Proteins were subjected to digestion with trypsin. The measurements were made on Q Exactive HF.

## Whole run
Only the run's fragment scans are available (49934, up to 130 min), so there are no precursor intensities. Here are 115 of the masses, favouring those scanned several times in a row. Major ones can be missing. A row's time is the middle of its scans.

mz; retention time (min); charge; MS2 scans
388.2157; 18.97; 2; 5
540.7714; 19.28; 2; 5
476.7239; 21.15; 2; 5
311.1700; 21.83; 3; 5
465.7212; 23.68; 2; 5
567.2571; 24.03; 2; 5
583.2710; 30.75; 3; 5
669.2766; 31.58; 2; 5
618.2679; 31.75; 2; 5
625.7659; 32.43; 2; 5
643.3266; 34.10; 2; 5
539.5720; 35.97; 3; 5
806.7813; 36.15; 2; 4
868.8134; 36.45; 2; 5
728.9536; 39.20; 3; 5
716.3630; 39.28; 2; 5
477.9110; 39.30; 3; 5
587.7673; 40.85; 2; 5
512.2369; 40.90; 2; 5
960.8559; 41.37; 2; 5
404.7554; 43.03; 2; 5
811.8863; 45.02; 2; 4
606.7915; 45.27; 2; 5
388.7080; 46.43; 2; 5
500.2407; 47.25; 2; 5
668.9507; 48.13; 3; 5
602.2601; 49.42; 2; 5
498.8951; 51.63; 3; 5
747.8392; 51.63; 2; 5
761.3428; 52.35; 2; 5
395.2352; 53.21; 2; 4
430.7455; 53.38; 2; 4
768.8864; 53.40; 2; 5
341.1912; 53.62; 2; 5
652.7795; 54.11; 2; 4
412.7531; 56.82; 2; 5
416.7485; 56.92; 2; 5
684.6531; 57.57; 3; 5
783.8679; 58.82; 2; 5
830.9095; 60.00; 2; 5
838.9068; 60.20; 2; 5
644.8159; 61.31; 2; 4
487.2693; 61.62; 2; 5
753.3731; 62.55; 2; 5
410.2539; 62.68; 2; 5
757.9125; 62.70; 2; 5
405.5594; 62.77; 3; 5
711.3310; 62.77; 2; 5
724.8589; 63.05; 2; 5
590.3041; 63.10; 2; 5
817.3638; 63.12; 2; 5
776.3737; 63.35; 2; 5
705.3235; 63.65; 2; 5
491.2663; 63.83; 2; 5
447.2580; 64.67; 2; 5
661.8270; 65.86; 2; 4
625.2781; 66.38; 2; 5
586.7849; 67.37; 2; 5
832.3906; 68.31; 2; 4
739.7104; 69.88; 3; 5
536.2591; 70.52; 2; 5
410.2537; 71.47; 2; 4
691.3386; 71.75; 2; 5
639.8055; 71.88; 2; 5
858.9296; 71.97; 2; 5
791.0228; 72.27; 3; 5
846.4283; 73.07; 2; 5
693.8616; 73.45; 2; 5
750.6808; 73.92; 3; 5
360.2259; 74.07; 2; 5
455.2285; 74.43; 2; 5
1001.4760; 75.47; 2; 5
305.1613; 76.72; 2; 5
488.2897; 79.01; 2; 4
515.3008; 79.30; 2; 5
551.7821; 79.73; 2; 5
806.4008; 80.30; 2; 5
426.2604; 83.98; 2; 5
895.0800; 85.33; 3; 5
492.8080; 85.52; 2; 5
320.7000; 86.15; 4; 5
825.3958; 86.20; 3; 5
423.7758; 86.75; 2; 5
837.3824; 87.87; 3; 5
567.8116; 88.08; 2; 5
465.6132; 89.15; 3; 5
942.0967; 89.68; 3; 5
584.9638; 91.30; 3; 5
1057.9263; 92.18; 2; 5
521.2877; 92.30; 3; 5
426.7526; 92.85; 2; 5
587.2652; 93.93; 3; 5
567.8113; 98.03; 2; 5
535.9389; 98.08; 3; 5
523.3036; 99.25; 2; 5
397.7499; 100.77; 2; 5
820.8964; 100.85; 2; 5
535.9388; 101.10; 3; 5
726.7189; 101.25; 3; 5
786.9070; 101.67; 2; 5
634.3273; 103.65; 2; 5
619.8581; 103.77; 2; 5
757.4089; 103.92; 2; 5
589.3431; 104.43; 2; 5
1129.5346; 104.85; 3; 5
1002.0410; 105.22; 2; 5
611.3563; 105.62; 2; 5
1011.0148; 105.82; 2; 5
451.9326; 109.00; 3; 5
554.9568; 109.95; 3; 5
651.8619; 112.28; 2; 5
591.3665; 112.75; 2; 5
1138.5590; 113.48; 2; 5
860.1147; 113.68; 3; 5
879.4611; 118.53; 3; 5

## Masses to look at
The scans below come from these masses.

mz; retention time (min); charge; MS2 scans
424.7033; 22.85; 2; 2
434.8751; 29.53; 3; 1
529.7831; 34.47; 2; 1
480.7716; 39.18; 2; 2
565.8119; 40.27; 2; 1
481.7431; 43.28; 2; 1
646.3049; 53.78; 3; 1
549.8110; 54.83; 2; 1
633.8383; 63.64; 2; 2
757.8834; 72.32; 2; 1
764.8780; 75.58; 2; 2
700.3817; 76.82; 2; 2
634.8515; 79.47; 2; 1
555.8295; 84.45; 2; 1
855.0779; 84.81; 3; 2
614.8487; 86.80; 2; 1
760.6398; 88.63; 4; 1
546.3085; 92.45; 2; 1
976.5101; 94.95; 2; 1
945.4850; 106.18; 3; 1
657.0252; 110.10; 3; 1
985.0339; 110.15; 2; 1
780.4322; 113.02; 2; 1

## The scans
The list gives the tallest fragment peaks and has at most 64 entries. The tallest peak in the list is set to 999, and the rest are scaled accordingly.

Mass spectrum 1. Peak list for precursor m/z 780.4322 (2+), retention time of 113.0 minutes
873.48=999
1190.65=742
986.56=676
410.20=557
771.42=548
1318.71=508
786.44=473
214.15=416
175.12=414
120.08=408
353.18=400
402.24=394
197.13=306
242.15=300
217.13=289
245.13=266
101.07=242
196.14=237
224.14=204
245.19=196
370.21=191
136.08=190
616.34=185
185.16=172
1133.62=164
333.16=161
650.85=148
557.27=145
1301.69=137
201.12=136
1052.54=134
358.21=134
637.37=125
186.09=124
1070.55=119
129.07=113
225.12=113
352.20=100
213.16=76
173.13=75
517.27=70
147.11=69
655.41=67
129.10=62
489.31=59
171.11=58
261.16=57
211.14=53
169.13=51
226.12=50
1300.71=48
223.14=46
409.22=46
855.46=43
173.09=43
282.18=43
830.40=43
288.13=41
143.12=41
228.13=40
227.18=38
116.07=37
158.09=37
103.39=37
Assignment: not identified

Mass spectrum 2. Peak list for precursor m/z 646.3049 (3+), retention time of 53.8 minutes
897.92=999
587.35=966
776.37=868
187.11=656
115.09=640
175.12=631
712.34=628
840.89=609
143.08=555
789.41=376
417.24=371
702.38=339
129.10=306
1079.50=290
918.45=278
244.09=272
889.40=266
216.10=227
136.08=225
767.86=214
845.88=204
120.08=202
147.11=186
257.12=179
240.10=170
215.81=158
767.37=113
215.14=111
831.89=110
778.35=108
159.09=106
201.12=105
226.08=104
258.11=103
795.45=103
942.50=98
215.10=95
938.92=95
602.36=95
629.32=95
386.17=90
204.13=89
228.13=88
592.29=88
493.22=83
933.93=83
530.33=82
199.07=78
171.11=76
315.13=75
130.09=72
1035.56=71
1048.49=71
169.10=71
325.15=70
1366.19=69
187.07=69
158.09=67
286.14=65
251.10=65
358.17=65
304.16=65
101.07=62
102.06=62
Assignment: AANEQGRYEESDGLLER - 99%
Marked peaks:
897.92=999 = y15^2
587.35=966 = y5
776.37=868 = y13^2
187.11=656 = unassigned
115.09=640 = a2
175.12=631 = y1
712.34=628 = y12^2
840.89=609 = y14^2
143.08=555 = b2
789.41=376 = y7
417.24=371 = y3
702.38=339 = y6
129.10=306 = unassigned
1079.50=290 = unassigned
918.45=278 = y8
244.09=272 = internal-NE
889.40=266 = y15-17^2
216.10=227 = internal-NE-28
136.08=225 = imm(Y)
767.86=214 = y13-17^2
845.88=204 = unassigned
120.08=202 = unassigned
147.11=186 = unassigned
257.12=179 = b3
240.10=170 = b3-17
215.81=158 = unassigned
767.37=113 = y13-18^2
215.14=111 = unassigned
831.89=110 = y14-18^2
778.35=108 = unassigned
159.09=106 = unassigned
201.12=105 = unassigned
226.08=104 = internal-NE-18
258.11=103 = internal-EQ
795.45=103 = unassigned
942.50=98 = unassigned
215.10=95 = unassigned
938.92=95 = unassigned
602.36=95 = unassigned
629.32=95 = unassigned
386.17=90 = b4
204.13=89 = unassigned
228.13=88 = unassigned
592.29=88 = unassigned
493.22=83 = unassigned
933.93=83 = unassigned
530.33=82 = y4
199.07=78 = unassigned
171.11=76 = internal-GL
315.13=75 = internal-ANE
130.09=72 = unassigned
1035.56=71 = unassigned
1048.49=71 = unassigned
169.10=71 = unassigned
325.15=70 = unassigned
1366.19=69 = unassigned
187.07=69 = unassigned
158.09=67 = y1-17
286.14=65 = internal-DGL
251.10=65 = unassigned
358.17=65 = a4
304.16=65 = y2
101.07=62 = imm(Q)
102.06=62 = imm(E)

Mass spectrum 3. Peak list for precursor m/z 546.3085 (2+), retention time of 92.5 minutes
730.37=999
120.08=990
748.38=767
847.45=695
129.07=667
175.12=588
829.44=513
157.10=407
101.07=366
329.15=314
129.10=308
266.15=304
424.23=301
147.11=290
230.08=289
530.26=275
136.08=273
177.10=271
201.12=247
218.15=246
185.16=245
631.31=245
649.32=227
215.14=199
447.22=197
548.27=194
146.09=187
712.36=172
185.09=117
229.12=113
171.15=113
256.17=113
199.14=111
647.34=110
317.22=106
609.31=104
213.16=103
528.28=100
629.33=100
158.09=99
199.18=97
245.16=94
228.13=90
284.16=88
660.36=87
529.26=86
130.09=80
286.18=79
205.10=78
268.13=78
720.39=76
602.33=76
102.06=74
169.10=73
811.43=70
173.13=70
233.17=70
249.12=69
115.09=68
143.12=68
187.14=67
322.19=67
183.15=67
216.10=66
Assignment: unassigned

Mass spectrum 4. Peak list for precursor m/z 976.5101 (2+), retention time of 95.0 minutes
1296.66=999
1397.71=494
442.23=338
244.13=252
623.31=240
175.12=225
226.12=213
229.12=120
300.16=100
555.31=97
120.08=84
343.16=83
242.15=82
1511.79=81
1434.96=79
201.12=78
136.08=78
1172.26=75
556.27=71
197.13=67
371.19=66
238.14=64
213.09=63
Assignment: AAVEAITPGAYATLPYTSR - 90%
Marked peaks:
1296.66=999 = y12
1397.71=494 = y13
442.23=338 = b5
244.13=252 = unassigned
623.31=240 = y5
175.12=225 = y1
226.12=213 = internal-PGA
229.12=120 = internal-VE
300.16=100 = internal-AVE
555.31=97 = b6
120.08=84 = unassigned
343.16=83 = unassigned
242.15=82 = b3
1511.79=81 = unassigned
1434.96=79 = unassigned
201.12=78 = internal-VE-28
136.08=78 = imm(Y)
1172.26=75 = unassigned
556.27=71 = unassigned
197.13=67 = unassigned
371.19=66 = b4
238.14=64 = unassigned
213.09=63 = unassigned

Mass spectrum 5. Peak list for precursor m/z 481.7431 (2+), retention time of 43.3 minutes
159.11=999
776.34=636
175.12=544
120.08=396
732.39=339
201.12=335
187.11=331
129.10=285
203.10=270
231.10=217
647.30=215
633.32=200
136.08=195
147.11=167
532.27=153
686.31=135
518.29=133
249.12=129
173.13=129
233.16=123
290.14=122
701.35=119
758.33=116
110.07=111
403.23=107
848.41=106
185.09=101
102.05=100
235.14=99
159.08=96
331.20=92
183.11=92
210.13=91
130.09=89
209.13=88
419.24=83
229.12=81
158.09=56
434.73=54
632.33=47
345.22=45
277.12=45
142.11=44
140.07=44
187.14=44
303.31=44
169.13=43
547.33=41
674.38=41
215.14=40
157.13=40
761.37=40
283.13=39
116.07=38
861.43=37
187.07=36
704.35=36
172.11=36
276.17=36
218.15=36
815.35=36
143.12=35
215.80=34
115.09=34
Assignment: TEVDELTR - 99%
Marked peaks:
159.11=999 = unassigned
776.34=636 = unassigned
175.12=544 = y1
120.08=396 = unassigned
732.39=339 = y6
201.12=335 = unassigned
187.11=331 = unassigned
129.10=285 = unassigned
203.10=270 = a2
231.10=217 = b2
647.30=215 = unassigned
633.32=200 = y5
136.08=195 = unassigned
147.11=167 = unassigned
532.27=153 = unassigned
686.31=135 = unassigned
518.29=133 = y4
249.12=129 = unassigned
173.13=129 = unassigned
233.16=123 = unassigned
290.14=122 = unassigned
701.35=119 = unassigned
758.33=116 = unassigned
110.07=111 = unassigned
403.23=107 = unassigned
848.41=106 = unassigned
185.09=101 = unassigned
102.05=100 = imm(E)
235.14=99 = unassigned
159.08=96 = unassigned
331.20=92 = unassigned
183.11=92 = unassigned
210.13=91 = unassigned
130.09=89 = unassigned
209.13=88 = unassigned
419.24=83 = unassigned
229.12=81 = unassigned
158.09=56 = y1-17
434.73=54 = unassigned
632.33=47 = unassigned
345.22=45 = unassigned
277.12=45 = unassigned
142.11=44 = unassigned
140.07=44 = unassigned
187.14=44 = unassigned
303.31=44 = unassigned
169.13=43 = unassigned
547.33=41 = unassigned
674.38=41 = unassigned
215.14=40 = unassigned
157.13=40 = unassigned
761.37=40 = unassigned
283.13=39 = unassigned
116.07=38 = unassigned
861.43=37 = y7
187.07=36 = unassigned
704.35=36 = unassigned
172.11=36 = unassigned
276.17=36 = y2
218.15=36 = unassigned
815.35=36 = unassigned
143.12=35 = unassigned
215.80=34 = unassigned
115.09=34 = unassigned

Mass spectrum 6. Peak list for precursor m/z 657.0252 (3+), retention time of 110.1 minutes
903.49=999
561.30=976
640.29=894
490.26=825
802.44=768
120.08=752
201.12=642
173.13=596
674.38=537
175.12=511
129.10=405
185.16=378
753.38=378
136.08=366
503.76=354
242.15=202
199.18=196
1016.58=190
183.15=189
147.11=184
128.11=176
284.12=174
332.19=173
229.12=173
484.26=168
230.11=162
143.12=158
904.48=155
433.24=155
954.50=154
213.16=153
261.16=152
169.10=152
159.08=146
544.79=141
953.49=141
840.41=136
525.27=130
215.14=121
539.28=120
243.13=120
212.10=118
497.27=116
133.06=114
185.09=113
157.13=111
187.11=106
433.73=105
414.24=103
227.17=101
Assignment: VTPADQIDIITGALAGTANK - 99%
Marked peaks:
903.49=999 = y10
561.30=976 = y6
640.29=894 = internal-PADQID
490.26=825 = y5
802.44=768 = y9
120.08=752 = unassigned
201.12=642 = b2
173.13=596 = a2
674.38=537 = y7
175.12=511 = unassigned
129.10=405 = y1-18
185.16=378 = unassigned
753.38=378 = unassigned
136.08=366 = unassigned
503.76=354 = unassigned
242.15=202 = internal-QI
199.18=196 = internal-II-28
1016.58=190 = y11
183.15=189 = unassigned
147.11=184 = y1
128.11=176 = unassigned
284.12=174 = internal-PAD
332.19=173 = y3
229.12=173 = internal-ID
484.26=168 = unassigned
230.11=162 = internal-TGA
143.12=158 = unassigned
904.48=155 = unassigned
433.24=155 = y4
954.50=154 = b9 M+1
213.16=153 = unassigned
261.16=152 = y2
169.10=152 = internal-PA
159.08=146 = internal-TG
544.79=141 = unassigned
953.49=141 = b9
840.41=136 = b8
525.27=130 = internal-PADQI
215.14=121 = internal-IT
539.28=120 = unassigned
243.13=120 = unassigned
212.10=118 = internal-TGA-18
497.27=116 = unassigned
133.06=114 = unassigned
185.09=113 = unassigned
157.13=111 = unassigned
187.11=106 = unassigned
433.73=105 = unassigned
414.24=103 = unassigned
227.17=101 = internal-II

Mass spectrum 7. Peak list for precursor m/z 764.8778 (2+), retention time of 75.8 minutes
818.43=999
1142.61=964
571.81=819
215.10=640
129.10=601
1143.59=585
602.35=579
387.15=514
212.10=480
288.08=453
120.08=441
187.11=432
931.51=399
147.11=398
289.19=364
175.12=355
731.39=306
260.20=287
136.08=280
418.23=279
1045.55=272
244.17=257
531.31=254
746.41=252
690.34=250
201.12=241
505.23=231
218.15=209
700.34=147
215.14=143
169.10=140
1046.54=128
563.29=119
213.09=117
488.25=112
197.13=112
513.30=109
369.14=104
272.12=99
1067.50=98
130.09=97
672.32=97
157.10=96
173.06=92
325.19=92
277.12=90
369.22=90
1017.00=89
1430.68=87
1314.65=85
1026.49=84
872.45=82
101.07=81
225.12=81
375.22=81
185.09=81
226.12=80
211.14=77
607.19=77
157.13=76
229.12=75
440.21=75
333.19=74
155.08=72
Assignment: VDGDPNLSAALEEAK - 99%
Marked peaks:
818.43=999 = y8
1142.61=964 = y11
571.81=819 = y11^2
215.10=640 = b2
129.10=601 = y1-18
1143.59=585 = unassigned
602.35=579 = unassigned
387.15=514 = b4
212.10=480 = internal-PN
288.08=453 = internal-DGD
120.08=441 = unassigned
187.11=432 = a2
931.51=399 = y9
147.11=398 = y1
289.19=364 = unassigned
175.12=355 = unassigned
731.39=306 = y7
260.20=287 = unassigned
136.08=280 = unassigned
418.23=279 = unassigned
1045.55=272 = y10
244.17=257 = unassigned
531.31=254 = unassigned
746.41=252 = unassigned
690.34=250 = unassigned
201.12=241 = y2-17
505.23=231 = unassigned
218.15=209 = y2
700.34=147 = unassigned
215.14=143 = unassigned
169.10=140 = unassigned
1046.54=128 = unassigned
563.29=119 = y11-17^2
213.09=117 = internal-DP
488.25=112 = unassigned
197.13=112 = unassigned
513.30=109 = unassigned
369.14=104 = b4-18
272.12=99 = b3
1067.50=98 = unassigned
130.09=97 = y1-17
672.32=97 = unassigned
157.10=96 = unassigned
173.06=92 = internal-DG
325.19=92 = internal-PNL
277.12=90 = unassigned
369.22=90 = unassigned
1017.00=89 = unassigned
1430.68=87 = unassigned
1314.65=85 = y13
1026.49=84 = unassigned
872.45=82 = unassigned
101.07=81 = unassigned
225.12=81 = unassigned
375.22=81 = unassigned
185.09=81 = internal-DP-28
226.12=80 = unassigned
211.14=77 = unassigned
607.19=77 = unassigned
157.13=76 = unassigned
229.12=75 = unassigned
440.21=75 = internal-DPNL
333.19=74 = unassigned
155.08=72 = unassigned

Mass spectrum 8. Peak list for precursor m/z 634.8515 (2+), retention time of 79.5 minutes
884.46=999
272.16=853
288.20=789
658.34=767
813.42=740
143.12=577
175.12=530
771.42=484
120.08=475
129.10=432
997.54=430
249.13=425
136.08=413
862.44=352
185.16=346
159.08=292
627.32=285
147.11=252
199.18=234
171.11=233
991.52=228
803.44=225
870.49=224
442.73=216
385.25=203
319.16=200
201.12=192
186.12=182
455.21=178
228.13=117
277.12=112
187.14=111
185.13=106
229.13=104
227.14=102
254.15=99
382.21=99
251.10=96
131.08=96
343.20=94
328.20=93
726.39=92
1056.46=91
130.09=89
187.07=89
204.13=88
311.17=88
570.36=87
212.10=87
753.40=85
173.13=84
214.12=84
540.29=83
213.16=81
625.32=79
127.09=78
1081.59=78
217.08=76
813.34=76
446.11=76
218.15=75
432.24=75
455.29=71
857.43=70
Assignment: SALLASVSHDLR - 99%
Marked peaks:
884.46=999 = y8
272.16=853 = b3
288.20=789 = y2
658.34=767 = unassigned
813.42=740 = y7
143.12=577 = unassigned
175.12=530 = y1
771.42=484 = unassigned
120.08=475 = unassigned
129.10=432 = unassigned
997.54=430 = y9
249.13=425 = unassigned
136.08=413 = unassigned
862.44=352 = unassigned
185.16=346 = unassigned
159.08=292 = b2
627.32=285 = y5
147.11=252 = unassigned
199.18=234 = unassigned
171.11=233 = unassigned
991.52=228 = unassigned
803.44=225 = unassigned
870.49=224 = unassigned
442.73=216 = y8^2
385.25=203 = b4
319.16=200 = unassigned
201.12=192 = unassigned
186.12=182 = unassigned
455.21=178 = unassigned
228.13=117 = unassigned
277.12=112 = unassigned
187.14=111 = unassigned
185.13=106 = unassigned
229.13=104 = unassigned
227.14=102 = unassigned
254.15=99 = b3-18
382.21=99 = unassigned
251.10=96 = unassigned
131.08=96 = a2
343.20=94 = unassigned
328.20=93 = unassigned
726.39=92 = y6
1056.46=91 = unassigned
130.09=89 = unassigned
187.07=89 = unassigned
204.13=88 = unassigned
311.17=88 = unassigned
570.36=87 = unassigned
212.10=87 = unassigned
753.40=85 = unassigned
173.13=84 = unassigned
214.12=84 = unassigned
540.29=83 = y4
213.16=81 = unassigned
625.32=79 = unassigned
127.09=78 = unassigned
1081.59=78 = unassigned
217.08=76 = unassigned
813.34=76 = unassigned
446.11=76 = unassigned
218.15=75 = unassigned
432.24=75 = unassigned
455.29=71 = unassigned
857.43=70 = unassigned

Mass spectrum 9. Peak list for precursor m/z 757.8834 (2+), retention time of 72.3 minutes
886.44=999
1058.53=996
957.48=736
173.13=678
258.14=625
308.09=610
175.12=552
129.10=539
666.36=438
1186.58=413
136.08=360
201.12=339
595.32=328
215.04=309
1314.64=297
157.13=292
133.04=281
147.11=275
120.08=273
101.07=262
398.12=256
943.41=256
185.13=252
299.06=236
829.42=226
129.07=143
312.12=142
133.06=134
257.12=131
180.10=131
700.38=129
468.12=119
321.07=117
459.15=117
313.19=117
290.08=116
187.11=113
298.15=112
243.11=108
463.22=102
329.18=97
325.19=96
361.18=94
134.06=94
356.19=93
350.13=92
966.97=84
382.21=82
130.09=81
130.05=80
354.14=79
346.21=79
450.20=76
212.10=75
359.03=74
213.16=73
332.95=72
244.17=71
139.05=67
Assignment: SLGAQTAGYAGSYLR - 99%
Marked peaks:
886.44=999 = y8
1058.53=996 = y10
957.48=736 = y9
173.13=678 = a2
258.14=625 = b3
308.09=610 = unassigned
175.12=552 = y1
129.10=539 = unassigned
666.36=438 = y6
1186.58=413 = y11
136.08=360 = imm(Y)
201.12=339 = b2
595.32=328 = y5
215.04=309 = unassigned
1314.64=297 = y13
157.13=292 = unassigned
133.04=281 = unassigned
147.11=275 = unassigned
120.08=273 = unassigned
101.07=262 = imm(Q)
398.12=256 = unassigned
943.41=256 = unassigned
185.13=252 = unassigned
299.06=236 = unassigned
829.42=226 = y7
129.07=143 = internal-GA
312.12=142 = unassigned
133.06=134 = unassigned
257.12=131 = internal-GAQ
180.10=131 = unassigned
700.38=129 = unassigned
468.12=119 = unassigned
321.07=117 = unassigned
459.15=117 = unassigned
313.19=117 = unassigned
290.08=116 = unassigned
187.11=113 = unassigned
298.15=112 = unassigned
243.11=108 = unassigned
463.22=102 = unassigned
329.18=97 = b4
325.19=96 = unassigned
361.18=94 = unassigned
134.06=94 = unassigned
356.19=93 = unassigned
350.13=92 = unassigned
966.97=84 = unassigned
382.21=82 = unassigned
130.09=81 = unassigned
130.05=80 = unassigned
354.14=79 = unassigned
346.21=79 = unassigned
450.20=76 = unassigned
212.10=75 = unassigned
359.03=74 = unassigned
213.16=73 = unassigned
332.95=72 = unassigned
244.17=71 = unassigned
139.05=67 = unassigned

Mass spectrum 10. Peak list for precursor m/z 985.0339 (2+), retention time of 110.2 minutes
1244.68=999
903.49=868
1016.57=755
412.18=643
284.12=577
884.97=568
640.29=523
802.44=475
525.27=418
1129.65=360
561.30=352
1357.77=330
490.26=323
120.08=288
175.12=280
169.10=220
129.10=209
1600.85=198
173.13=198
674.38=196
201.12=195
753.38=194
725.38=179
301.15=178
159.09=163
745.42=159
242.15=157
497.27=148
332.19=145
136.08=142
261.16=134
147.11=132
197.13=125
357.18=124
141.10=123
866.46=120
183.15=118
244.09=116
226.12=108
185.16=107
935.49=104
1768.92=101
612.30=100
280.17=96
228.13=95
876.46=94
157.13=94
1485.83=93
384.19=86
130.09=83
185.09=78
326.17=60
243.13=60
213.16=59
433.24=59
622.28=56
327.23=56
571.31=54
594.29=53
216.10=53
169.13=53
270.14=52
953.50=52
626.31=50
Same neutral mass as scan 6, in a different charge state and at about the same time. Shared peaks include that scan's y3, y4, y5, y6, y7, y9, y10 and y11.
Assignment: VTPADQIDIITGALAGTANK - 99%
Marked peaks:
1244.68=999 = y13
903.49=868 = y10
1016.57=755 = y11
412.18=643 = internal-PADQ
284.12=577 = internal-PAD
884.97=568 = y18^2
640.29=523 = internal-PADQID
802.44=475 = y9
525.27=418 = internal-PADQI
1129.65=360 = y12
561.30=352 = y6
1357.77=330 = y14
490.26=323 = y5
120.08=288 = unassigned
175.12=280 = unassigned
169.10=220 = internal-PA
129.10=209 = y1-18
1600.85=198 = y16
173.13=198 = a2
674.38=196 = y7
201.12=195 = b2
753.38=194 = unassigned
725.38=179 = b7
301.15=178 = internal-AGTA
159.09=163 = unassigned
745.42=159 = y8
242.15=157 = internal-QI
497.27=148 = unassigned
332.19=145 = y3
136.08=142 = unassigned
261.16=134 = y2
147.11=132 = y1
197.13=125 = unassigned
357.18=124 = internal-DQI
141.10=123 = internal-PA-28
866.46=120 = unassigned
183.15=118 = unassigned
244.09=116 = internal-DQ
226.12=108 = unassigned
185.16=107 = unassigned
935.49=104 = y19^2
1768.92=101 = unassigned
612.30=100 = b6
280.17=96 = b3-18
228.13=95 = unassigned
876.46=94 = y18-17^2
157.13=94 = unassigned
1485.83=93 = y15
384.19=86 = unassigned
130.09=83 = y1-17
185.09=78 = unassigned
326.17=60 = unassigned
243.13=60 = unassigned
213.16=59 = unassigned
433.24=59 = y4
622.28=56 = unassigned
327.23=56 = unassigned
571.31=54 = unassigned
594.29=53 = b6-18
216.10=53 = internal-DQ-28
169.13=53 = unassigned
270.14=52 = internal-TPA
953.50=52 = b9
626.31=50 = unassigned

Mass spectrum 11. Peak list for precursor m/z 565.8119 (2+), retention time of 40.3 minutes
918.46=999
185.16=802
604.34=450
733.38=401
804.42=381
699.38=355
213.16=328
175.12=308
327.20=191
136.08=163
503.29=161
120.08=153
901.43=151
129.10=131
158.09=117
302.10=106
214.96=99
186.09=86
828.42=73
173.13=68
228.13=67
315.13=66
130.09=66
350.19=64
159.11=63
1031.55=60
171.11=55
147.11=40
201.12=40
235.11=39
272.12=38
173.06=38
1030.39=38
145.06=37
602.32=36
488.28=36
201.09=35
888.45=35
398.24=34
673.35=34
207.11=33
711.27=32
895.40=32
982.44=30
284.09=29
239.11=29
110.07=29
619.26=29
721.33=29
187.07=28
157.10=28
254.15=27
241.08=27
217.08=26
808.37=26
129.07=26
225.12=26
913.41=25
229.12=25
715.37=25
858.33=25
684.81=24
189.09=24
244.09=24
Assignment: VINAETGTAVR - 99%
Marked peaks:
918.46=999 = y9
185.16=802 = a2
604.34=450 = y6
733.38=401 = y7
804.42=381 = y8
699.38=355 = unassigned
213.16=328 = b2
175.12=308 = y1
327.20=191 = b3
136.08=163 = unassigned
503.29=161 = y5
120.08=153 = unassigned
901.43=151 = y9-17
129.10=131 = unassigned
158.09=117 = y1-17
302.10=106 = unassigned
214.96=99 = unassigned
186.09=86 = internal-NA
828.42=73 = unassigned
173.13=68 = unassigned
228.13=67 = internal-IN
315.13=66 = internal-NAE
130.09=66 = unassigned
350.19=64 = unassigned
159.11=63 = unassigned
1031.55=60 = y10
171.11=55 = internal-AV
147.11=40 = unassigned
201.12=40 = unassigned
235.11=39 = unassigned
272.12=38 = unassigned
173.06=38 = unassigned
1030.39=38 = unassigned
145.06=37 = unassigned
602.32=36 = unassigned
488.28=36 = unassigned
201.09=35 = internal-AE
888.45=35 = unassigned
398.24=34 = b4
673.35=34 = unassigned
207.11=33 = unassigned
711.27=32 = unassigned
895.40=32 = unassigned
982.44=30 = unassigned
284.09=29 = unassigned
239.11=29 = unassigned
110.07=29 = unassigned
619.26=29 = unassigned
721.33=29 = unassigned
187.07=28 = unassigned
157.10=28 = unassigned
254.15=27 = unassigned
241.08=27 = unassigned
217.08=26 = unassigned
808.37=26 = unassigned
129.07=26 = unassigned
225.12=26 = unassigned
913.41=25 = unassigned
229.12=25 = unassigned
715.37=25 = y7-18
858.33=25 = unassigned
684.81=24 = unassigned
189.09=24 = unassigned
244.09=24 = unassigned

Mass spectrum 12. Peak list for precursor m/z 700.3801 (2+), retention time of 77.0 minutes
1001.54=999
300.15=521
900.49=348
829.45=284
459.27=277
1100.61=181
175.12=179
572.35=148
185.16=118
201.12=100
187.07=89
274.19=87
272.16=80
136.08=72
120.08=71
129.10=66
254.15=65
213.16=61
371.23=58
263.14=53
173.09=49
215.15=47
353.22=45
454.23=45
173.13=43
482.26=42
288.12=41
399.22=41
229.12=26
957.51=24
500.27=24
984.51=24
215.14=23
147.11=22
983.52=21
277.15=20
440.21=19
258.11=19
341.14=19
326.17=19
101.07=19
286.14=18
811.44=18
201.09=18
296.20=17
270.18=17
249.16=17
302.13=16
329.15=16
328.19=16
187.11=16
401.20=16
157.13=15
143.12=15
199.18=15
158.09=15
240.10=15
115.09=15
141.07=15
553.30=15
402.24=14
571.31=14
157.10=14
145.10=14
Assignment: ADLVTAEQLGQVR - 99%
Marked peaks:
1001.54=999 = y9
300.15=521 = b3
900.49=348 = y8
829.45=284 = y7
459.27=277 = y4
1100.61=181 = y10
175.12=179 = y1
572.35=148 = y5
185.16=118 = internal-LV-28
201.12=100 = internal-VT
187.07=89 = b2
274.19=87 = y2
272.16=80 = a3
136.08=72 = unassigned
120.08=71 = unassigned
129.10=66 = unassigned
254.15=65 = unassigned
213.16=61 = internal-LV
371.23=58 = a4
263.14=53 = unassigned
173.09=49 = internal-TA
215.15=47 = unassigned
353.22=45 = unassigned
454.23=45 = unassigned
173.13=43 = internal-VT-28
482.26=42 = b5-18
288.12=41 = unassigned
399.22=41 = b4
229.12=26 = internal-DL
957.51=24 = unassigned
500.27=24 = b5
984.51=24 = y9-17
215.14=23 = unassigned
147.11=22 = unassigned
983.52=21 = y9-18
277.15=20 = unassigned
440.21=19 = unassigned
258.11=19 = internal-EQ
341.14=19 = unassigned
326.17=19 = unassigned
101.07=19 = imm(Q)
286.14=18 = unassigned
811.44=18 = y7-18
201.09=18 = internal-AE
296.20=17 = unassigned
270.18=17 = unassigned
249.16=17 = unassigned
302.13=16 = internal-TAE
329.15=16 = internal-AEQ
328.19=16 = internal-DLV
187.11=16 = unassigned
401.20=16 = internal-VTAE
157.13=15 = unassigned
143.12=15 = unassigned
199.18=15 = unassigned
158.09=15 = y1-17
240.10=15 = internal-EQ-18
115.09=15 = unassigned
141.07=15 = unassigned
553.30=15 = b6-18
402.24=14 = y3
571.31=14 = b6
157.10=14 = unassigned
145.10=14 = internal-TA-28

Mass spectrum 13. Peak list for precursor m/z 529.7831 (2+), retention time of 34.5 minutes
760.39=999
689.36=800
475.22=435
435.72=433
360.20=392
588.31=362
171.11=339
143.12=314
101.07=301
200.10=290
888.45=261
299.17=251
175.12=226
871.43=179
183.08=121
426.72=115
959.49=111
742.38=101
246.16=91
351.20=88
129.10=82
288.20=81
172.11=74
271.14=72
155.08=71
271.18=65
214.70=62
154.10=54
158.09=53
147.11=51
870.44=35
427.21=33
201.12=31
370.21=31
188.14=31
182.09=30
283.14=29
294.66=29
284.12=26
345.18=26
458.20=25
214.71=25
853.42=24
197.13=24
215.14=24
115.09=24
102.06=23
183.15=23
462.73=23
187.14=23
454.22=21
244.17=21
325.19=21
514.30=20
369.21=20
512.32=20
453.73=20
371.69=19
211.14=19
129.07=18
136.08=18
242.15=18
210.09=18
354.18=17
Assignment: VAQATLDNAR - 99%
Marked peaks:
760.39=999 = y7
689.36=800 = y6
475.22=435 = y4
435.72=433 = y8-18^2
360.20=392 = y3
588.31=362 = y5
171.11=339 = b2
143.12=314 = a2
101.07=301 = imm(Q)
200.10=290 = internal-AQ
888.45=261 = y8
299.17=251 = b3
175.12=226 = y1
871.43=179 = y8-17
183.08=121 = unassigned
426.72=115 = unassigned
959.49=111 = y9
742.38=101 = y7-18
246.16=91 = y2
351.20=88 = unassigned
129.10=82 = unassigned
288.20=81 = unassigned
172.11=74 = internal-AQ-28
271.14=72 = internal-AQA
155.08=71 = unassigned
271.18=65 = a3
214.70=62 = unassigned
154.10=54 = unassigned
158.09=53 = y1-17
147.11=51 = unassigned
870.44=35 = y8-18
427.21=33 = unassigned
201.12=31 = unassigned
370.21=31 = b4
188.14=31 = unassigned
182.09=30 = unassigned
283.14=29 = unassigned
294.66=29 = y5^2
284.12=26 = unassigned
345.18=26 = y6^2
458.20=25 = y4-17
214.71=25 = unassigned
853.42=24 = unassigned
197.13=24 = internal-TL-18
215.14=24 = internal-TL
115.09=24 = unassigned
102.06=23 = unassigned
183.15=23 = unassigned
462.73=23 = unassigned
187.14=23 = internal-TL-28
454.22=21 = unassigned
244.17=21 = unassigned
325.19=21 = unassigned
514.30=20 = unassigned
369.21=20 = unassigned
512.32=20 = unassigned
453.73=20 = unassigned
371.69=19 = y7-18^2
211.14=19 = unassigned
129.07=18 = unassigned
136.08=18 = unassigned
242.15=18 = unassigned
210.09=18 = unassigned
354.18=17 = unassigned

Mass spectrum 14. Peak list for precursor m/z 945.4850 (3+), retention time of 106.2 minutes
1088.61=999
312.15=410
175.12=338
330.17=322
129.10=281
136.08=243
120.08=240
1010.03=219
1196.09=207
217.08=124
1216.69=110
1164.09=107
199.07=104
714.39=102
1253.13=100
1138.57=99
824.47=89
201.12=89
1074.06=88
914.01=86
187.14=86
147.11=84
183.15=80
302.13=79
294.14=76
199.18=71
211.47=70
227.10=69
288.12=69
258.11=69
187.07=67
Assignment: ESLLDEQEGADALM[+15.9949]VKPAGAYLDIIR selected as M+1 - 90%
Marked peaks:
1088.61=999 = y10
312.15=410 = b3-18
175.12=338 = y1
330.17=322 = b3
129.10=281 = unassigned
136.08=243 = imm(Y)
120.08=240 = unassigned
1010.03=219 = y19^2
1196.09=207 = y22^2
217.08=124 = b2
1216.69=110 = y11
1164.09=107 = y22-64^2
199.07=104 = b2-18
714.39=102 = unassigned
1253.13=100 = unassigned
1138.57=99 = y21^2
824.47=89 = unassigned
201.12=89 = internal-SL
1074.06=88 = y20^2
914.01=86 = unassigned
187.14=86 = unassigned
147.11=84 = unassigned
183.15=80 = unassigned
302.13=79 = unassigned
294.14=76 = unassigned
199.18=71 = unassigned
211.47=70 = unassigned
227.10=69 = unassigned
288.12=69 = unassigned
258.11=69 = internal-EQ
187.07=67 = internal-EG

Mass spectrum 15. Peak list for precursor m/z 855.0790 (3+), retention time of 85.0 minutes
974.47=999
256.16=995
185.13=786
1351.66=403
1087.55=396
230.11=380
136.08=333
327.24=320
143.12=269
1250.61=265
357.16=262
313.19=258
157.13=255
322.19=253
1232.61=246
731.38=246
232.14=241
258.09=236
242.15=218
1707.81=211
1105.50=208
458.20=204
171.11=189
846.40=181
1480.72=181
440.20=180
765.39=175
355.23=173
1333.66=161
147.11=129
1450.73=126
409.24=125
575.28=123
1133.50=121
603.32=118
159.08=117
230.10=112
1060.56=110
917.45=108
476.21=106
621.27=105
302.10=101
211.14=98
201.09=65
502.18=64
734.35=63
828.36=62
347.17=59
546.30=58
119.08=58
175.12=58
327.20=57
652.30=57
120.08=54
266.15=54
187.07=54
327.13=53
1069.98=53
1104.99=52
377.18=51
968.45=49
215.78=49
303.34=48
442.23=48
Assignment: IAAVAEDGEPC[+57.0215]VTYIGADGAGHYVK - 99%
Marked peaks:
974.47=999 = y10
256.16=995 = b3
185.13=786 = b2
1351.66=403 = y13
1087.55=396 = y11
230.11=380 = unassigned
136.08=333 = imm(Y)
327.24=320 = a4
143.12=269 = internal-AV-28
1250.61=265 = y12
357.16=262 = internal-PC[+57.0215]V
313.19=258 = internal-AAVA
157.13=255 = a2
322.19=253 = unassigned
1232.61=246 = y12-18
731.38=246 = y7
232.14=241 = unassigned
258.09=236 = internal-PC[+57.0215]
242.15=218 = internal-AAV
1707.81=211 = y16
1105.50=208 = unassigned
458.20=204 = internal-PC[+57.0215]VT
171.11=189 = internal-AV
846.40=181 = y8
1480.72=181 = unassigned
440.20=180 = unassigned
765.39=175 = unassigned
355.23=173 = b4
1333.66=161 = y13-18
147.11=129 = y1
1450.73=126 = y14
409.24=125 = y3
575.28=123 = unassigned
1133.50=121 = unassigned
603.32=118 = y5
159.08=117 = internal-GE-28
230.10=112 = internal-PC[+57.0215]-28
1060.56=110 = unassigned
917.45=108 = y9
476.21=106 = unassigned
621.27=105 = internal-PC[+57.0215]VTY
302.10=101 = internal-EDG
211.14=98 = unassigned
201.09=65 = internal-AE
502.18=64 = unassigned
734.35=63 = internal-PC[+57.0215]VTYI
828.36=62 = unassigned
347.17=59 = unassigned
546.30=58 = y4
119.08=58 = unassigned
175.12=58 = unassigned
327.20=57 = unassigned
652.30=57 = unassigned
120.08=54 = unassigned
266.15=54 = unassigned
187.07=54 = internal-GE
327.13=53 = unassigned
1069.98=53 = unassigned
1104.99=52 = y21^2
377.18=51 = unassigned
968.45=49 = unassigned
215.78=49 = unassigned
303.34=48 = unassigned
442.23=48 = unassigned

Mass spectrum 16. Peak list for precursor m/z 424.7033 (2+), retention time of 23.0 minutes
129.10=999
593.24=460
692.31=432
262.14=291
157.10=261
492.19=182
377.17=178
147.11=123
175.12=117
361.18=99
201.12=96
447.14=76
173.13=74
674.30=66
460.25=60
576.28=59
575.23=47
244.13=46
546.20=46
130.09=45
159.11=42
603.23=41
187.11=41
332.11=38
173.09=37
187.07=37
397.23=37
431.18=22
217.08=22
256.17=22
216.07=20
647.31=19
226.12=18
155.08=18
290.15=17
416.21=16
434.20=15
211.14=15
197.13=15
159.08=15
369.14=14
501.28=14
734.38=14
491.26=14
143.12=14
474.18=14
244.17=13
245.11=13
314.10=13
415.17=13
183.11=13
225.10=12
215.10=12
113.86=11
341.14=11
Assignment: GVVTDDDK - 99%
Marked peaks:
129.10=999 = a2
593.24=460 = y5
692.31=432 = y6
262.14=291 = y2
157.10=261 = b2
492.19=182 = y4
377.17=178 = y3
147.11=123 = y1
175.12=117 = unassigned
361.18=99 = unassigned
201.12=96 = internal-VT
447.14=76 = internal-TDDD
173.13=74 = internal-VT-28
674.30=66 = y6-18
460.25=60 = unassigned
576.28=59 = unassigned
575.23=47 = y5-18
244.13=46 = y2-18
546.20=46 = unassigned
130.09=45 = y1-17
159.11=42 = unassigned
603.23=41 = unassigned
187.11=41 = unassigned
332.11=38 = internal-TDD
173.09=37 = unassigned
187.07=37 = unassigned
397.23=37 = unassigned
431.18=22 = internal-VTDD
217.08=22 = internal-TD
256.17=22 = b3
216.07=20 = unassigned
647.31=19 = unassigned
226.12=18 = unassigned
155.08=18 = unassigned
290.15=17 = unassigned
416.21=16 = unassigned
434.20=15 = unassigned
211.14=15 = unassigned
197.13=15 = unassigned
159.08=15 = unassigned
369.14=14 = unassigned
501.28=14 = unassigned
734.38=14 = unassigned
491.26=14 = unassigned
143.12=14 = unassigned
474.18=14 = y4-18
244.17=13 = unassigned
245.11=13 = y2-17
314.10=13 = internal-TDD-18
415.17=13 = unassigned
183.11=13 = internal-VT-18
225.10=12 = unassigned
215.10=12 = unassigned
113.86=11 = unassigned
341.14=11 = unassigned

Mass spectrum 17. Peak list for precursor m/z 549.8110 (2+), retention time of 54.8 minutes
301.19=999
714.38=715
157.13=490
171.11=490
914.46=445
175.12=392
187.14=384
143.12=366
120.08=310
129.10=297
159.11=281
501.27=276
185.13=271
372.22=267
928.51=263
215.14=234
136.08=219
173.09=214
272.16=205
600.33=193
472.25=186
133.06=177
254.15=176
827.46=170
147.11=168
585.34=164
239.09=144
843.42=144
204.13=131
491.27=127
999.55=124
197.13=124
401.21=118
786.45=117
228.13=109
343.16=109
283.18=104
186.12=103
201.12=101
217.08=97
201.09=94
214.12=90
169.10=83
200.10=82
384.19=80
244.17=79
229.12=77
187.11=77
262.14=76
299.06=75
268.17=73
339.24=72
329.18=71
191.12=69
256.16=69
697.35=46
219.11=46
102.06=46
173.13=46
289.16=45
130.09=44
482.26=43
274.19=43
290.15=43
Assignment: VATLNVEAPGK - 99%
Marked peaks:
301.19=999 = y3
714.38=715 = y7
157.13=490 = unassigned
171.11=490 = b2
914.46=445 = unassigned
175.12=392 = unassigned
187.14=384 = internal-TL-28
143.12=366 = a2
120.08=310 = unassigned
129.10=297 = y1-18
159.11=281 = unassigned
501.27=276 = y5
185.13=271 = unassigned
372.22=267 = y4
928.51=263 = y9
215.14=234 = internal-TL
136.08=219 = unassigned
173.09=214 = internal-AT
272.16=205 = b3
600.33=193 = y6
472.25=186 = unassigned
133.06=177 = unassigned
254.15=176 = b3-18
827.46=170 = y8
147.11=168 = y1
585.34=164 = unassigned
239.09=144 = unassigned
843.42=144 = unassigned
204.13=131 = y2
491.27=127 = y10-18^2
999.55=124 = y10
197.13=124 = internal-TL-18
401.21=118 = unassigned
786.45=117 = unassigned
228.13=109 = internal-LN
343.16=109 = internal-NVE
283.18=104 = y3-18
186.12=103 = y2-18
201.12=101 = internal-VE-28
217.08=97 = unassigned
201.09=94 = internal-EA
214.12=90 = internal-NV
169.10=83 = internal-AP
200.10=82 = unassigned
384.19=80 = unassigned
244.17=79 = a3
229.12=77 = internal-VE
187.11=77 = y2-17
262.14=76 = unassigned
299.06=75 = unassigned
268.17=73 = unassigned
339.24=72 = unassigned
329.18=71 = internal-TLN
191.12=69 = unassigned
256.16=69 = unassigned
697.35=46 = y7-17
219.11=46 = unassigned
102.06=46 = imm(E)
173.13=46 = unassigned
289.16=45 = unassigned
130.09=44 = y1-17
482.26=43 = b5-17
274.19=43 = unassigned
290.15=43 = unassigned

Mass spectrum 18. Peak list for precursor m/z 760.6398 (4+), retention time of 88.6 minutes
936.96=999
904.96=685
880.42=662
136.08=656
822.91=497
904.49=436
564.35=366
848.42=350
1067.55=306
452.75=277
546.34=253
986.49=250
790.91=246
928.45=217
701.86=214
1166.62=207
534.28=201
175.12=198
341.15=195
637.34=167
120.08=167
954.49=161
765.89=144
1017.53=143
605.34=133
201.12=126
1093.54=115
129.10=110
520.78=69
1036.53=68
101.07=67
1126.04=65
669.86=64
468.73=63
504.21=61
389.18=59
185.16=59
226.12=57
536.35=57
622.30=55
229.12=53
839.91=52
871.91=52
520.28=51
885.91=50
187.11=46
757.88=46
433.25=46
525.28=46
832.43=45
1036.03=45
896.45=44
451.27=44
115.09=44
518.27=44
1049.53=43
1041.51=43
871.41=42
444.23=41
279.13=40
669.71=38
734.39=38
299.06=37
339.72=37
Assignment: VLHTLPQDYVIDNQEGVREPLGM[+15.9949]SGVR selected as M+1 - 99%
Marked peaks:
936.96=999 = y17^2
904.96=685 = y17-64^2
880.42=662 = y16^2
136.08=656 = imm(Y)
822.91=497 = y15^2
904.49=436 = b8
564.35=366 = b5
848.42=350 = y16-64^2
1067.55=306 = b9
452.75=277 = b8^2
546.34=253 = b5-18
986.49=250 = y18^2
790.91=246 = y15-64^2
928.45=217 = y17-17^2
701.86=214 = y13^2
1166.62=207 = b10
534.28=201 = b9^2
175.12=198 = y1
341.15=195 = internal-PQD
637.34=167 = y12^2
120.08=167 = unassigned
954.49=161 = y18-64^2
765.89=144 = y14^2
1017.53=143 = unassigned
605.34=133 = y12-64^2
201.12=126 = internal-ID-28
1093.54=115 = unassigned
129.10=110 = unassigned
520.78=69 = unassigned
1036.53=68 = unassigned
101.07=67 = imm(Q)
1126.04=65 = unassigned
669.86=64 = y13-64^2
468.73=63 = unassigned
504.21=61 = internal-PQDY
389.18=59 = unassigned
185.16=59 = a2
226.12=57 = internal-PQ
536.35=57 = a5
622.30=55 = y6
229.12=53 = internal-ID
839.91=52 = unassigned
871.91=52 = y16-17^2
520.28=51 = unassigned
885.91=50 = unassigned
187.11=46 = unassigned
757.88=46 = unassigned
433.25=46 = b4-18
525.28=46 = b9-18^2
832.43=45 = y8
1036.03=45 = unassigned
896.45=44 = unassigned
451.27=44 = b4
115.09=44 = unassigned
518.27=44 = unassigned
1049.53=43 = b9-18
1041.51=43 = unassigned
871.41=42 = y16-18^2
444.23=41 = b8-17^2
279.13=40 = unassigned
669.71=38 = unassigned
734.39=38 = unassigned
299.06=37 = unassigned
339.72=37 = unassigned

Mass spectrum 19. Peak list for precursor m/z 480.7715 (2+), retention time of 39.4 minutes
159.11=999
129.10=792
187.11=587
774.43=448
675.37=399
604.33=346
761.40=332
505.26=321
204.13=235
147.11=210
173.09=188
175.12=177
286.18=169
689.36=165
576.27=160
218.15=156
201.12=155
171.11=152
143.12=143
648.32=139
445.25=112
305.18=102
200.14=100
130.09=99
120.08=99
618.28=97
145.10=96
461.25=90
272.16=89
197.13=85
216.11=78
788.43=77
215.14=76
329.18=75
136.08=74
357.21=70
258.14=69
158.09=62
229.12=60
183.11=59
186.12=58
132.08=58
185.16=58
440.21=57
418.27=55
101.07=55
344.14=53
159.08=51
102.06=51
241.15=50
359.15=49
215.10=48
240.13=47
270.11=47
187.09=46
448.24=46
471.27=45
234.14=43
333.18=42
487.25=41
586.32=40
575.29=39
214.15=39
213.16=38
Assignment: SVVAVGTEAK - 99%
Marked peaks:
159.11=999 = a2
129.10=792 = y1-18
187.11=587 = b2
774.43=448 = y8
675.37=399 = y7
604.33=346 = y6
761.40=332 = unassigned
505.26=321 = y5
204.13=235 = unassigned
147.11=210 = y1
173.09=188 = unassigned
175.12=177 = unassigned
286.18=169 = b3
689.36=165 = unassigned
576.27=160 = unassigned
218.15=156 = y2
201.12=155 = y2-17
171.11=152 = internal-VA
143.12=143 = internal-VA-28
648.32=139 = unassigned
445.25=112 = unassigned
305.18=102 = unassigned
200.14=100 = y2-18
130.09=99 = y1-17
120.08=99 = unassigned
618.28=97 = unassigned
145.10=96 = unassigned
461.25=90 = unassigned
272.16=89 = unassigned
197.13=85 = unassigned
216.11=78 = unassigned
788.43=77 = unassigned
215.14=76 = unassigned
329.18=75 = y3-18
136.08=74 = unassigned
357.21=70 = b4
258.14=69 = internal-VGT
158.09=62 = unassigned
229.12=60 = unassigned
183.11=59 = unassigned
186.12=58 = unassigned
132.08=58 = unassigned
185.16=58 = unassigned
440.21=57 = unassigned
418.27=55 = unassigned
101.07=55 = unassigned
344.14=53 = unassigned
159.08=51 = internal-GT
102.06=51 = imm(E)
241.15=50 = unassigned
359.15=49 = internal-GTEA
215.10=48 = unassigned
240.13=47 = internal-VGT-18
270.11=47 = unassigned
187.09=46 = unassigned
448.24=46 = y4
471.27=45 = unassigned
234.14=43 = unassigned
333.18=42 = unassigned
487.25=41 = y5-18
586.32=40 = y6-18
575.29=39 = unassigned
214.15=39 = unassigned
213.16=38 = unassigned

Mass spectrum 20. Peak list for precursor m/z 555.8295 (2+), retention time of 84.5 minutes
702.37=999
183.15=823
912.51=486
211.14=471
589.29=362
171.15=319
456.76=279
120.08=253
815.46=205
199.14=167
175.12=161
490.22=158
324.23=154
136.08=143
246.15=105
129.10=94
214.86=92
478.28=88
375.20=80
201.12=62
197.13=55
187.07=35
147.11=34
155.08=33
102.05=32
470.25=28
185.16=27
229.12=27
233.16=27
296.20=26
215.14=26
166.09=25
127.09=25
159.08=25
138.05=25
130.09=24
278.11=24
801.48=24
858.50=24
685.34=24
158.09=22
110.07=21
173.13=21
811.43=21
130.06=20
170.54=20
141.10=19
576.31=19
Assignment: VVPILVDEAR - 99%
Marked peaks:
702.37=999 = y6
183.15=823 = internal-PI-28
912.51=486 = y8
211.14=471 = internal-PI
589.29=362 = y5
171.15=319 = a2
456.76=279 = y8^2
120.08=253 = unassigned
815.46=205 = y7
199.14=167 = b2
175.12=161 = y1
490.22=158 = y4
324.23=154 = internal-PIL
136.08=143 = unassigned
246.15=105 = y2
129.10=94 = unassigned
214.86=92 = unassigned
478.28=88 = unassigned
375.20=80 = y3
201.12=62 = unassigned
197.13=55 = internal-VP
187.07=35 = unassigned
147.11=34 = unassigned
155.08=33 = unassigned
102.05=32 = imm(E)
470.25=28 = unassigned
185.16=27 = unassigned
229.12=27 = unassigned
233.16=27 = unassigned
296.20=26 = b3
215.14=26 = unassigned
166.09=25 = unassigned
127.09=25 = unassigned
159.08=25 = unassigned
138.05=25 = unassigned
130.09=24 = unassigned
278.11=24 = unassigned
801.48=24 = unassigned
858.50=24 = unassigned
685.34=24 = unassigned
158.09=22 = y1-17
110.07=21 = unassigned
173.13=21 = unassigned
811.43=21 = unassigned
130.06=20 = unassigned
170.54=20 = unassigned
141.10=19 = unassigned
576.31=19 = unassigned

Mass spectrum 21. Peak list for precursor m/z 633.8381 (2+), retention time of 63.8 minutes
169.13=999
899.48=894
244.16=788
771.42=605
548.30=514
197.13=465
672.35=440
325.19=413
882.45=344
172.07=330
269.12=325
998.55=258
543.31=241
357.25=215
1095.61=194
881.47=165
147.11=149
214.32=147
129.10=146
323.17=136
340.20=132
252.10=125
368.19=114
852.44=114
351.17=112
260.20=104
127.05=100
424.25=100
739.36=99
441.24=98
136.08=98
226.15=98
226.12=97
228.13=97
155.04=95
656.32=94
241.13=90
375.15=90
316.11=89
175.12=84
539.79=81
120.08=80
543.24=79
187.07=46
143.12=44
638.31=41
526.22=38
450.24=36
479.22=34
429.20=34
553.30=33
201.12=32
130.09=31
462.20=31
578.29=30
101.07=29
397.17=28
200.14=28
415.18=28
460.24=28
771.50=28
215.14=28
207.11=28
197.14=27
Assignment: GNPVQVEGELPK - 99%
Marked peaks:
169.13=999 = internal-PV-28
899.48=894 = y8
244.16=788 = y2
771.42=605 = y7
548.30=514 = y10^2
197.13=465 = internal-PV
672.35=440 = y6
325.19=413 = internal-PVQ
882.45=344 = y8-17
172.07=330 = b2
269.12=325 = b3
998.55=258 = y9
543.31=241 = y5
357.25=215 = y3
1095.61=194 = y10
881.47=165 = y8-18
147.11=149 = y1
214.32=147 = unassigned
129.10=146 = y1-18
323.17=136 = unassigned
340.20=132 = a4
252.10=125 = b3-17
368.19=114 = b4
852.44=114 = unassigned
351.17=112 = b4-17
260.20=104 = unassigned
127.05=100 = unassigned
424.25=100 = internal-PVQV
739.36=99 = unassigned
441.24=98 = y8-18^2
136.08=98 = unassigned
226.15=98 = y2-18
226.12=97 = unassigned
228.13=97 = internal-VQ
155.04=95 = b2-17
656.32=94 = unassigned
241.13=90 = a3
375.15=90 = unassigned
316.11=89 = internal-EGE
175.12=84 = unassigned
539.79=81 = y10-17^2
120.08=80 = unassigned
543.24=79 = unassigned
187.07=46 = internal-EG
143.12=44 = unassigned
638.31=41 = unassigned
526.22=38 = unassigned
450.24=36 = y8^2
479.22=34 = b5-17
429.20=34 = internal-EGEL
553.30=33 = internal-PVQVE
201.12=32 = unassigned
130.09=31 = y1-17
462.20=31 = unassigned
578.29=30 = b6-17
101.07=29 = imm(Q)
397.17=28 = unassigned
200.14=28 = internal-VQ-28
415.18=28 = internal-VEGE
460.24=28 = unassigned
771.50=28 = unassigned
215.14=28 = unassigned
207.11=28 = unassigned
197.14=27 = unassigned

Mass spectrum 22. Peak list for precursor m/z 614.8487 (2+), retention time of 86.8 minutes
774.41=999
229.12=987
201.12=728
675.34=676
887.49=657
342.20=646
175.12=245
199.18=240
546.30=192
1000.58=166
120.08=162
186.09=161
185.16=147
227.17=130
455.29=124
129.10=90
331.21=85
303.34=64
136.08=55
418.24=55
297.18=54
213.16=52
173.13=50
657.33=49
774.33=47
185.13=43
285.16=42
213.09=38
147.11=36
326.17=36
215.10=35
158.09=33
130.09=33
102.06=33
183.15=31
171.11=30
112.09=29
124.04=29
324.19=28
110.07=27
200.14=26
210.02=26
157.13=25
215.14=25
Assignment: DLLLVEQSGVR - 99%
Marked peaks:
774.41=999 = y7
229.12=987 = b2
201.12=728 = a2
675.34=676 = y6
887.49=657 = y8
342.20=646 = b3
175.12=245 = y1
199.18=240 = internal-LL-28
546.30=192 = y5
1000.58=166 = y9
120.08=162 = unassigned
186.09=161 = unassigned
185.16=147 = internal-LV-28
227.17=130 = internal-LL
455.29=124 = b4
129.10=90 = unassigned
331.21=85 = y3
303.34=64 = unassigned
136.08=55 = unassigned
418.24=55 = y4
297.18=54 = unassigned
213.16=52 = internal-LV
173.13=50 = unassigned
657.33=49 = y6-18
774.33=47 = unassigned
185.13=43 = unassigned
285.16=42 = unassigned
213.09=38 = unassigned
147.11=36 = unassigned
326.17=36 = unassigned
215.10=35 = unassigned
158.09=33 = y1-17
130.09=33 = unassigned
102.06=33 = imm(E)
183.15=31 = unassigned
171.11=30 = unassigned
112.09=29 = imm(R-17)
124.04=29 = unassigned
324.19=28 = b3-18
110.07=27 = unassigned
200.14=26 = unassigned
210.02=26 = unassigned
157.13=25 = unassigned
215.14=25 = unassigned

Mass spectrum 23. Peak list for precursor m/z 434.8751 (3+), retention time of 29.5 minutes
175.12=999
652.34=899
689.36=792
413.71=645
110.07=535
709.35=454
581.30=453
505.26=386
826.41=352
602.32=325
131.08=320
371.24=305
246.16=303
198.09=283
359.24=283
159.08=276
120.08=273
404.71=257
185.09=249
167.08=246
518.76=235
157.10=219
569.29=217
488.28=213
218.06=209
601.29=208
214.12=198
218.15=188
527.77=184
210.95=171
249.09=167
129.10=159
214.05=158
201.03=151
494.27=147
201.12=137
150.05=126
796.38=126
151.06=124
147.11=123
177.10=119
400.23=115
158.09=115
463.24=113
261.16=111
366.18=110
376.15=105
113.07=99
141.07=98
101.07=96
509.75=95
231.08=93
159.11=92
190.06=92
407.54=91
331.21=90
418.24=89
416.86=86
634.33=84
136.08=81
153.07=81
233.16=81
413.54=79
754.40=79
Assignment: TM[+15.9949]EVHSNEIAR - 99%
Marked peaks:
175.12=999 = y1
652.34=899 = unassigned
689.36=792 = y6
413.71=645 = y7^2
110.07=535 = imm(H)
709.35=454 = unassigned
581.30=453 = unassigned
505.26=386 = unassigned
826.41=352 = y7
602.32=325 = y5
131.08=320 = unassigned
371.24=305 = unassigned
246.16=303 = y2
198.09=283 = unassigned
359.24=283 = y3
159.08=276 = unassigned
120.08=273 = unassigned
404.71=257 = y7-18^2
185.09=249 = b2-64
167.08=246 = unassigned
518.76=235 = y9-18^2
157.10=219 = unassigned
569.29=217 = y10-64^2
488.28=213 = y4
218.06=209 = unassigned
601.29=208 = y10^2
214.12=198 = unassigned
218.15=188 = unassigned
527.77=184 = y9^2
210.95=171 = unassigned
249.09=167 = b2
129.10=159 = unassigned
214.05=158 = unassigned
201.03=151 = unassigned
494.27=147 = unassigned
201.12=137 = unassigned
150.05=126 = unassigned
796.38=126 = unassigned
151.06=124 = unassigned
147.11=123 = unassigned
177.10=119 = unassigned
400.23=115 = unassigned
158.09=115 = y1-17
463.24=113 = y8^2
261.16=111 = unassigned
366.18=110 = internal-EVH
376.15=105 = internal-M[+15.9949]EV
113.07=99 = unassigned
141.07=98 = unassigned
101.07=96 = unassigned
509.75=95 = unassigned
231.08=93 = b2-18
159.11=92 = unassigned
190.06=92 = unassigned
407.54=91 = unassigned
331.21=90 = unassigned
418.24=89 = unassigned
416.86=86 = unassigned
634.33=84 = unassigned
136.08=81 = unassigned
153.07=81 = unassigned
233.16=81 = unassigned
413.54=79 = precursor-64^3
754.40=79 = unassigned

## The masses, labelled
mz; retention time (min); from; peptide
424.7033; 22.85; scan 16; GVVTDDDK
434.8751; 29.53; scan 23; TM[+15.9949]EVHSNEIAR
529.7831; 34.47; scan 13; VAQATLDNAR
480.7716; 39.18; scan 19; SVVAVGTEAK
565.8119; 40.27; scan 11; VINAETGTAVR
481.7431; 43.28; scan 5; TEVDELTR
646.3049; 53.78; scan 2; AANEQGRYEESDGLLER
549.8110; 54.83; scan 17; VATLNVEAPGK
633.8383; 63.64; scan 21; GNPVQVEGELPK
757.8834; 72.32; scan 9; SLGAQTAGYAGSYLR
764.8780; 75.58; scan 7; VDGDPNLSAALEEAK
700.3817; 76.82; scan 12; ADLVTAEQLGQVR
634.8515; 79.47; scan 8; SALLASVSHDLR
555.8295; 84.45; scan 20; VVPILVDEAR
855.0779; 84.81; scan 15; IAAVAEDGEPC[+57.0215]VTYIGADGAGHYVK
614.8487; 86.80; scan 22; DLLLVEQSGVR
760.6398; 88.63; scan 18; VLHTLPQDYVIDNQEGVREPLGM[+15.9949]SGVR selected as M+1
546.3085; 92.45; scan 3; unassigned
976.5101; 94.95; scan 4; AAVEAITPGAYATLPYTSR
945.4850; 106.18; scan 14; ESLLDEQEGADALM[+15.9949]VKPAGAYLDIIR selected as M+1
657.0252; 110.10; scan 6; VTPADQIDIITGALAGTANK
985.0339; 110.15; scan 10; VTPADQIDIITGALAGTANK
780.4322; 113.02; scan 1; unassigned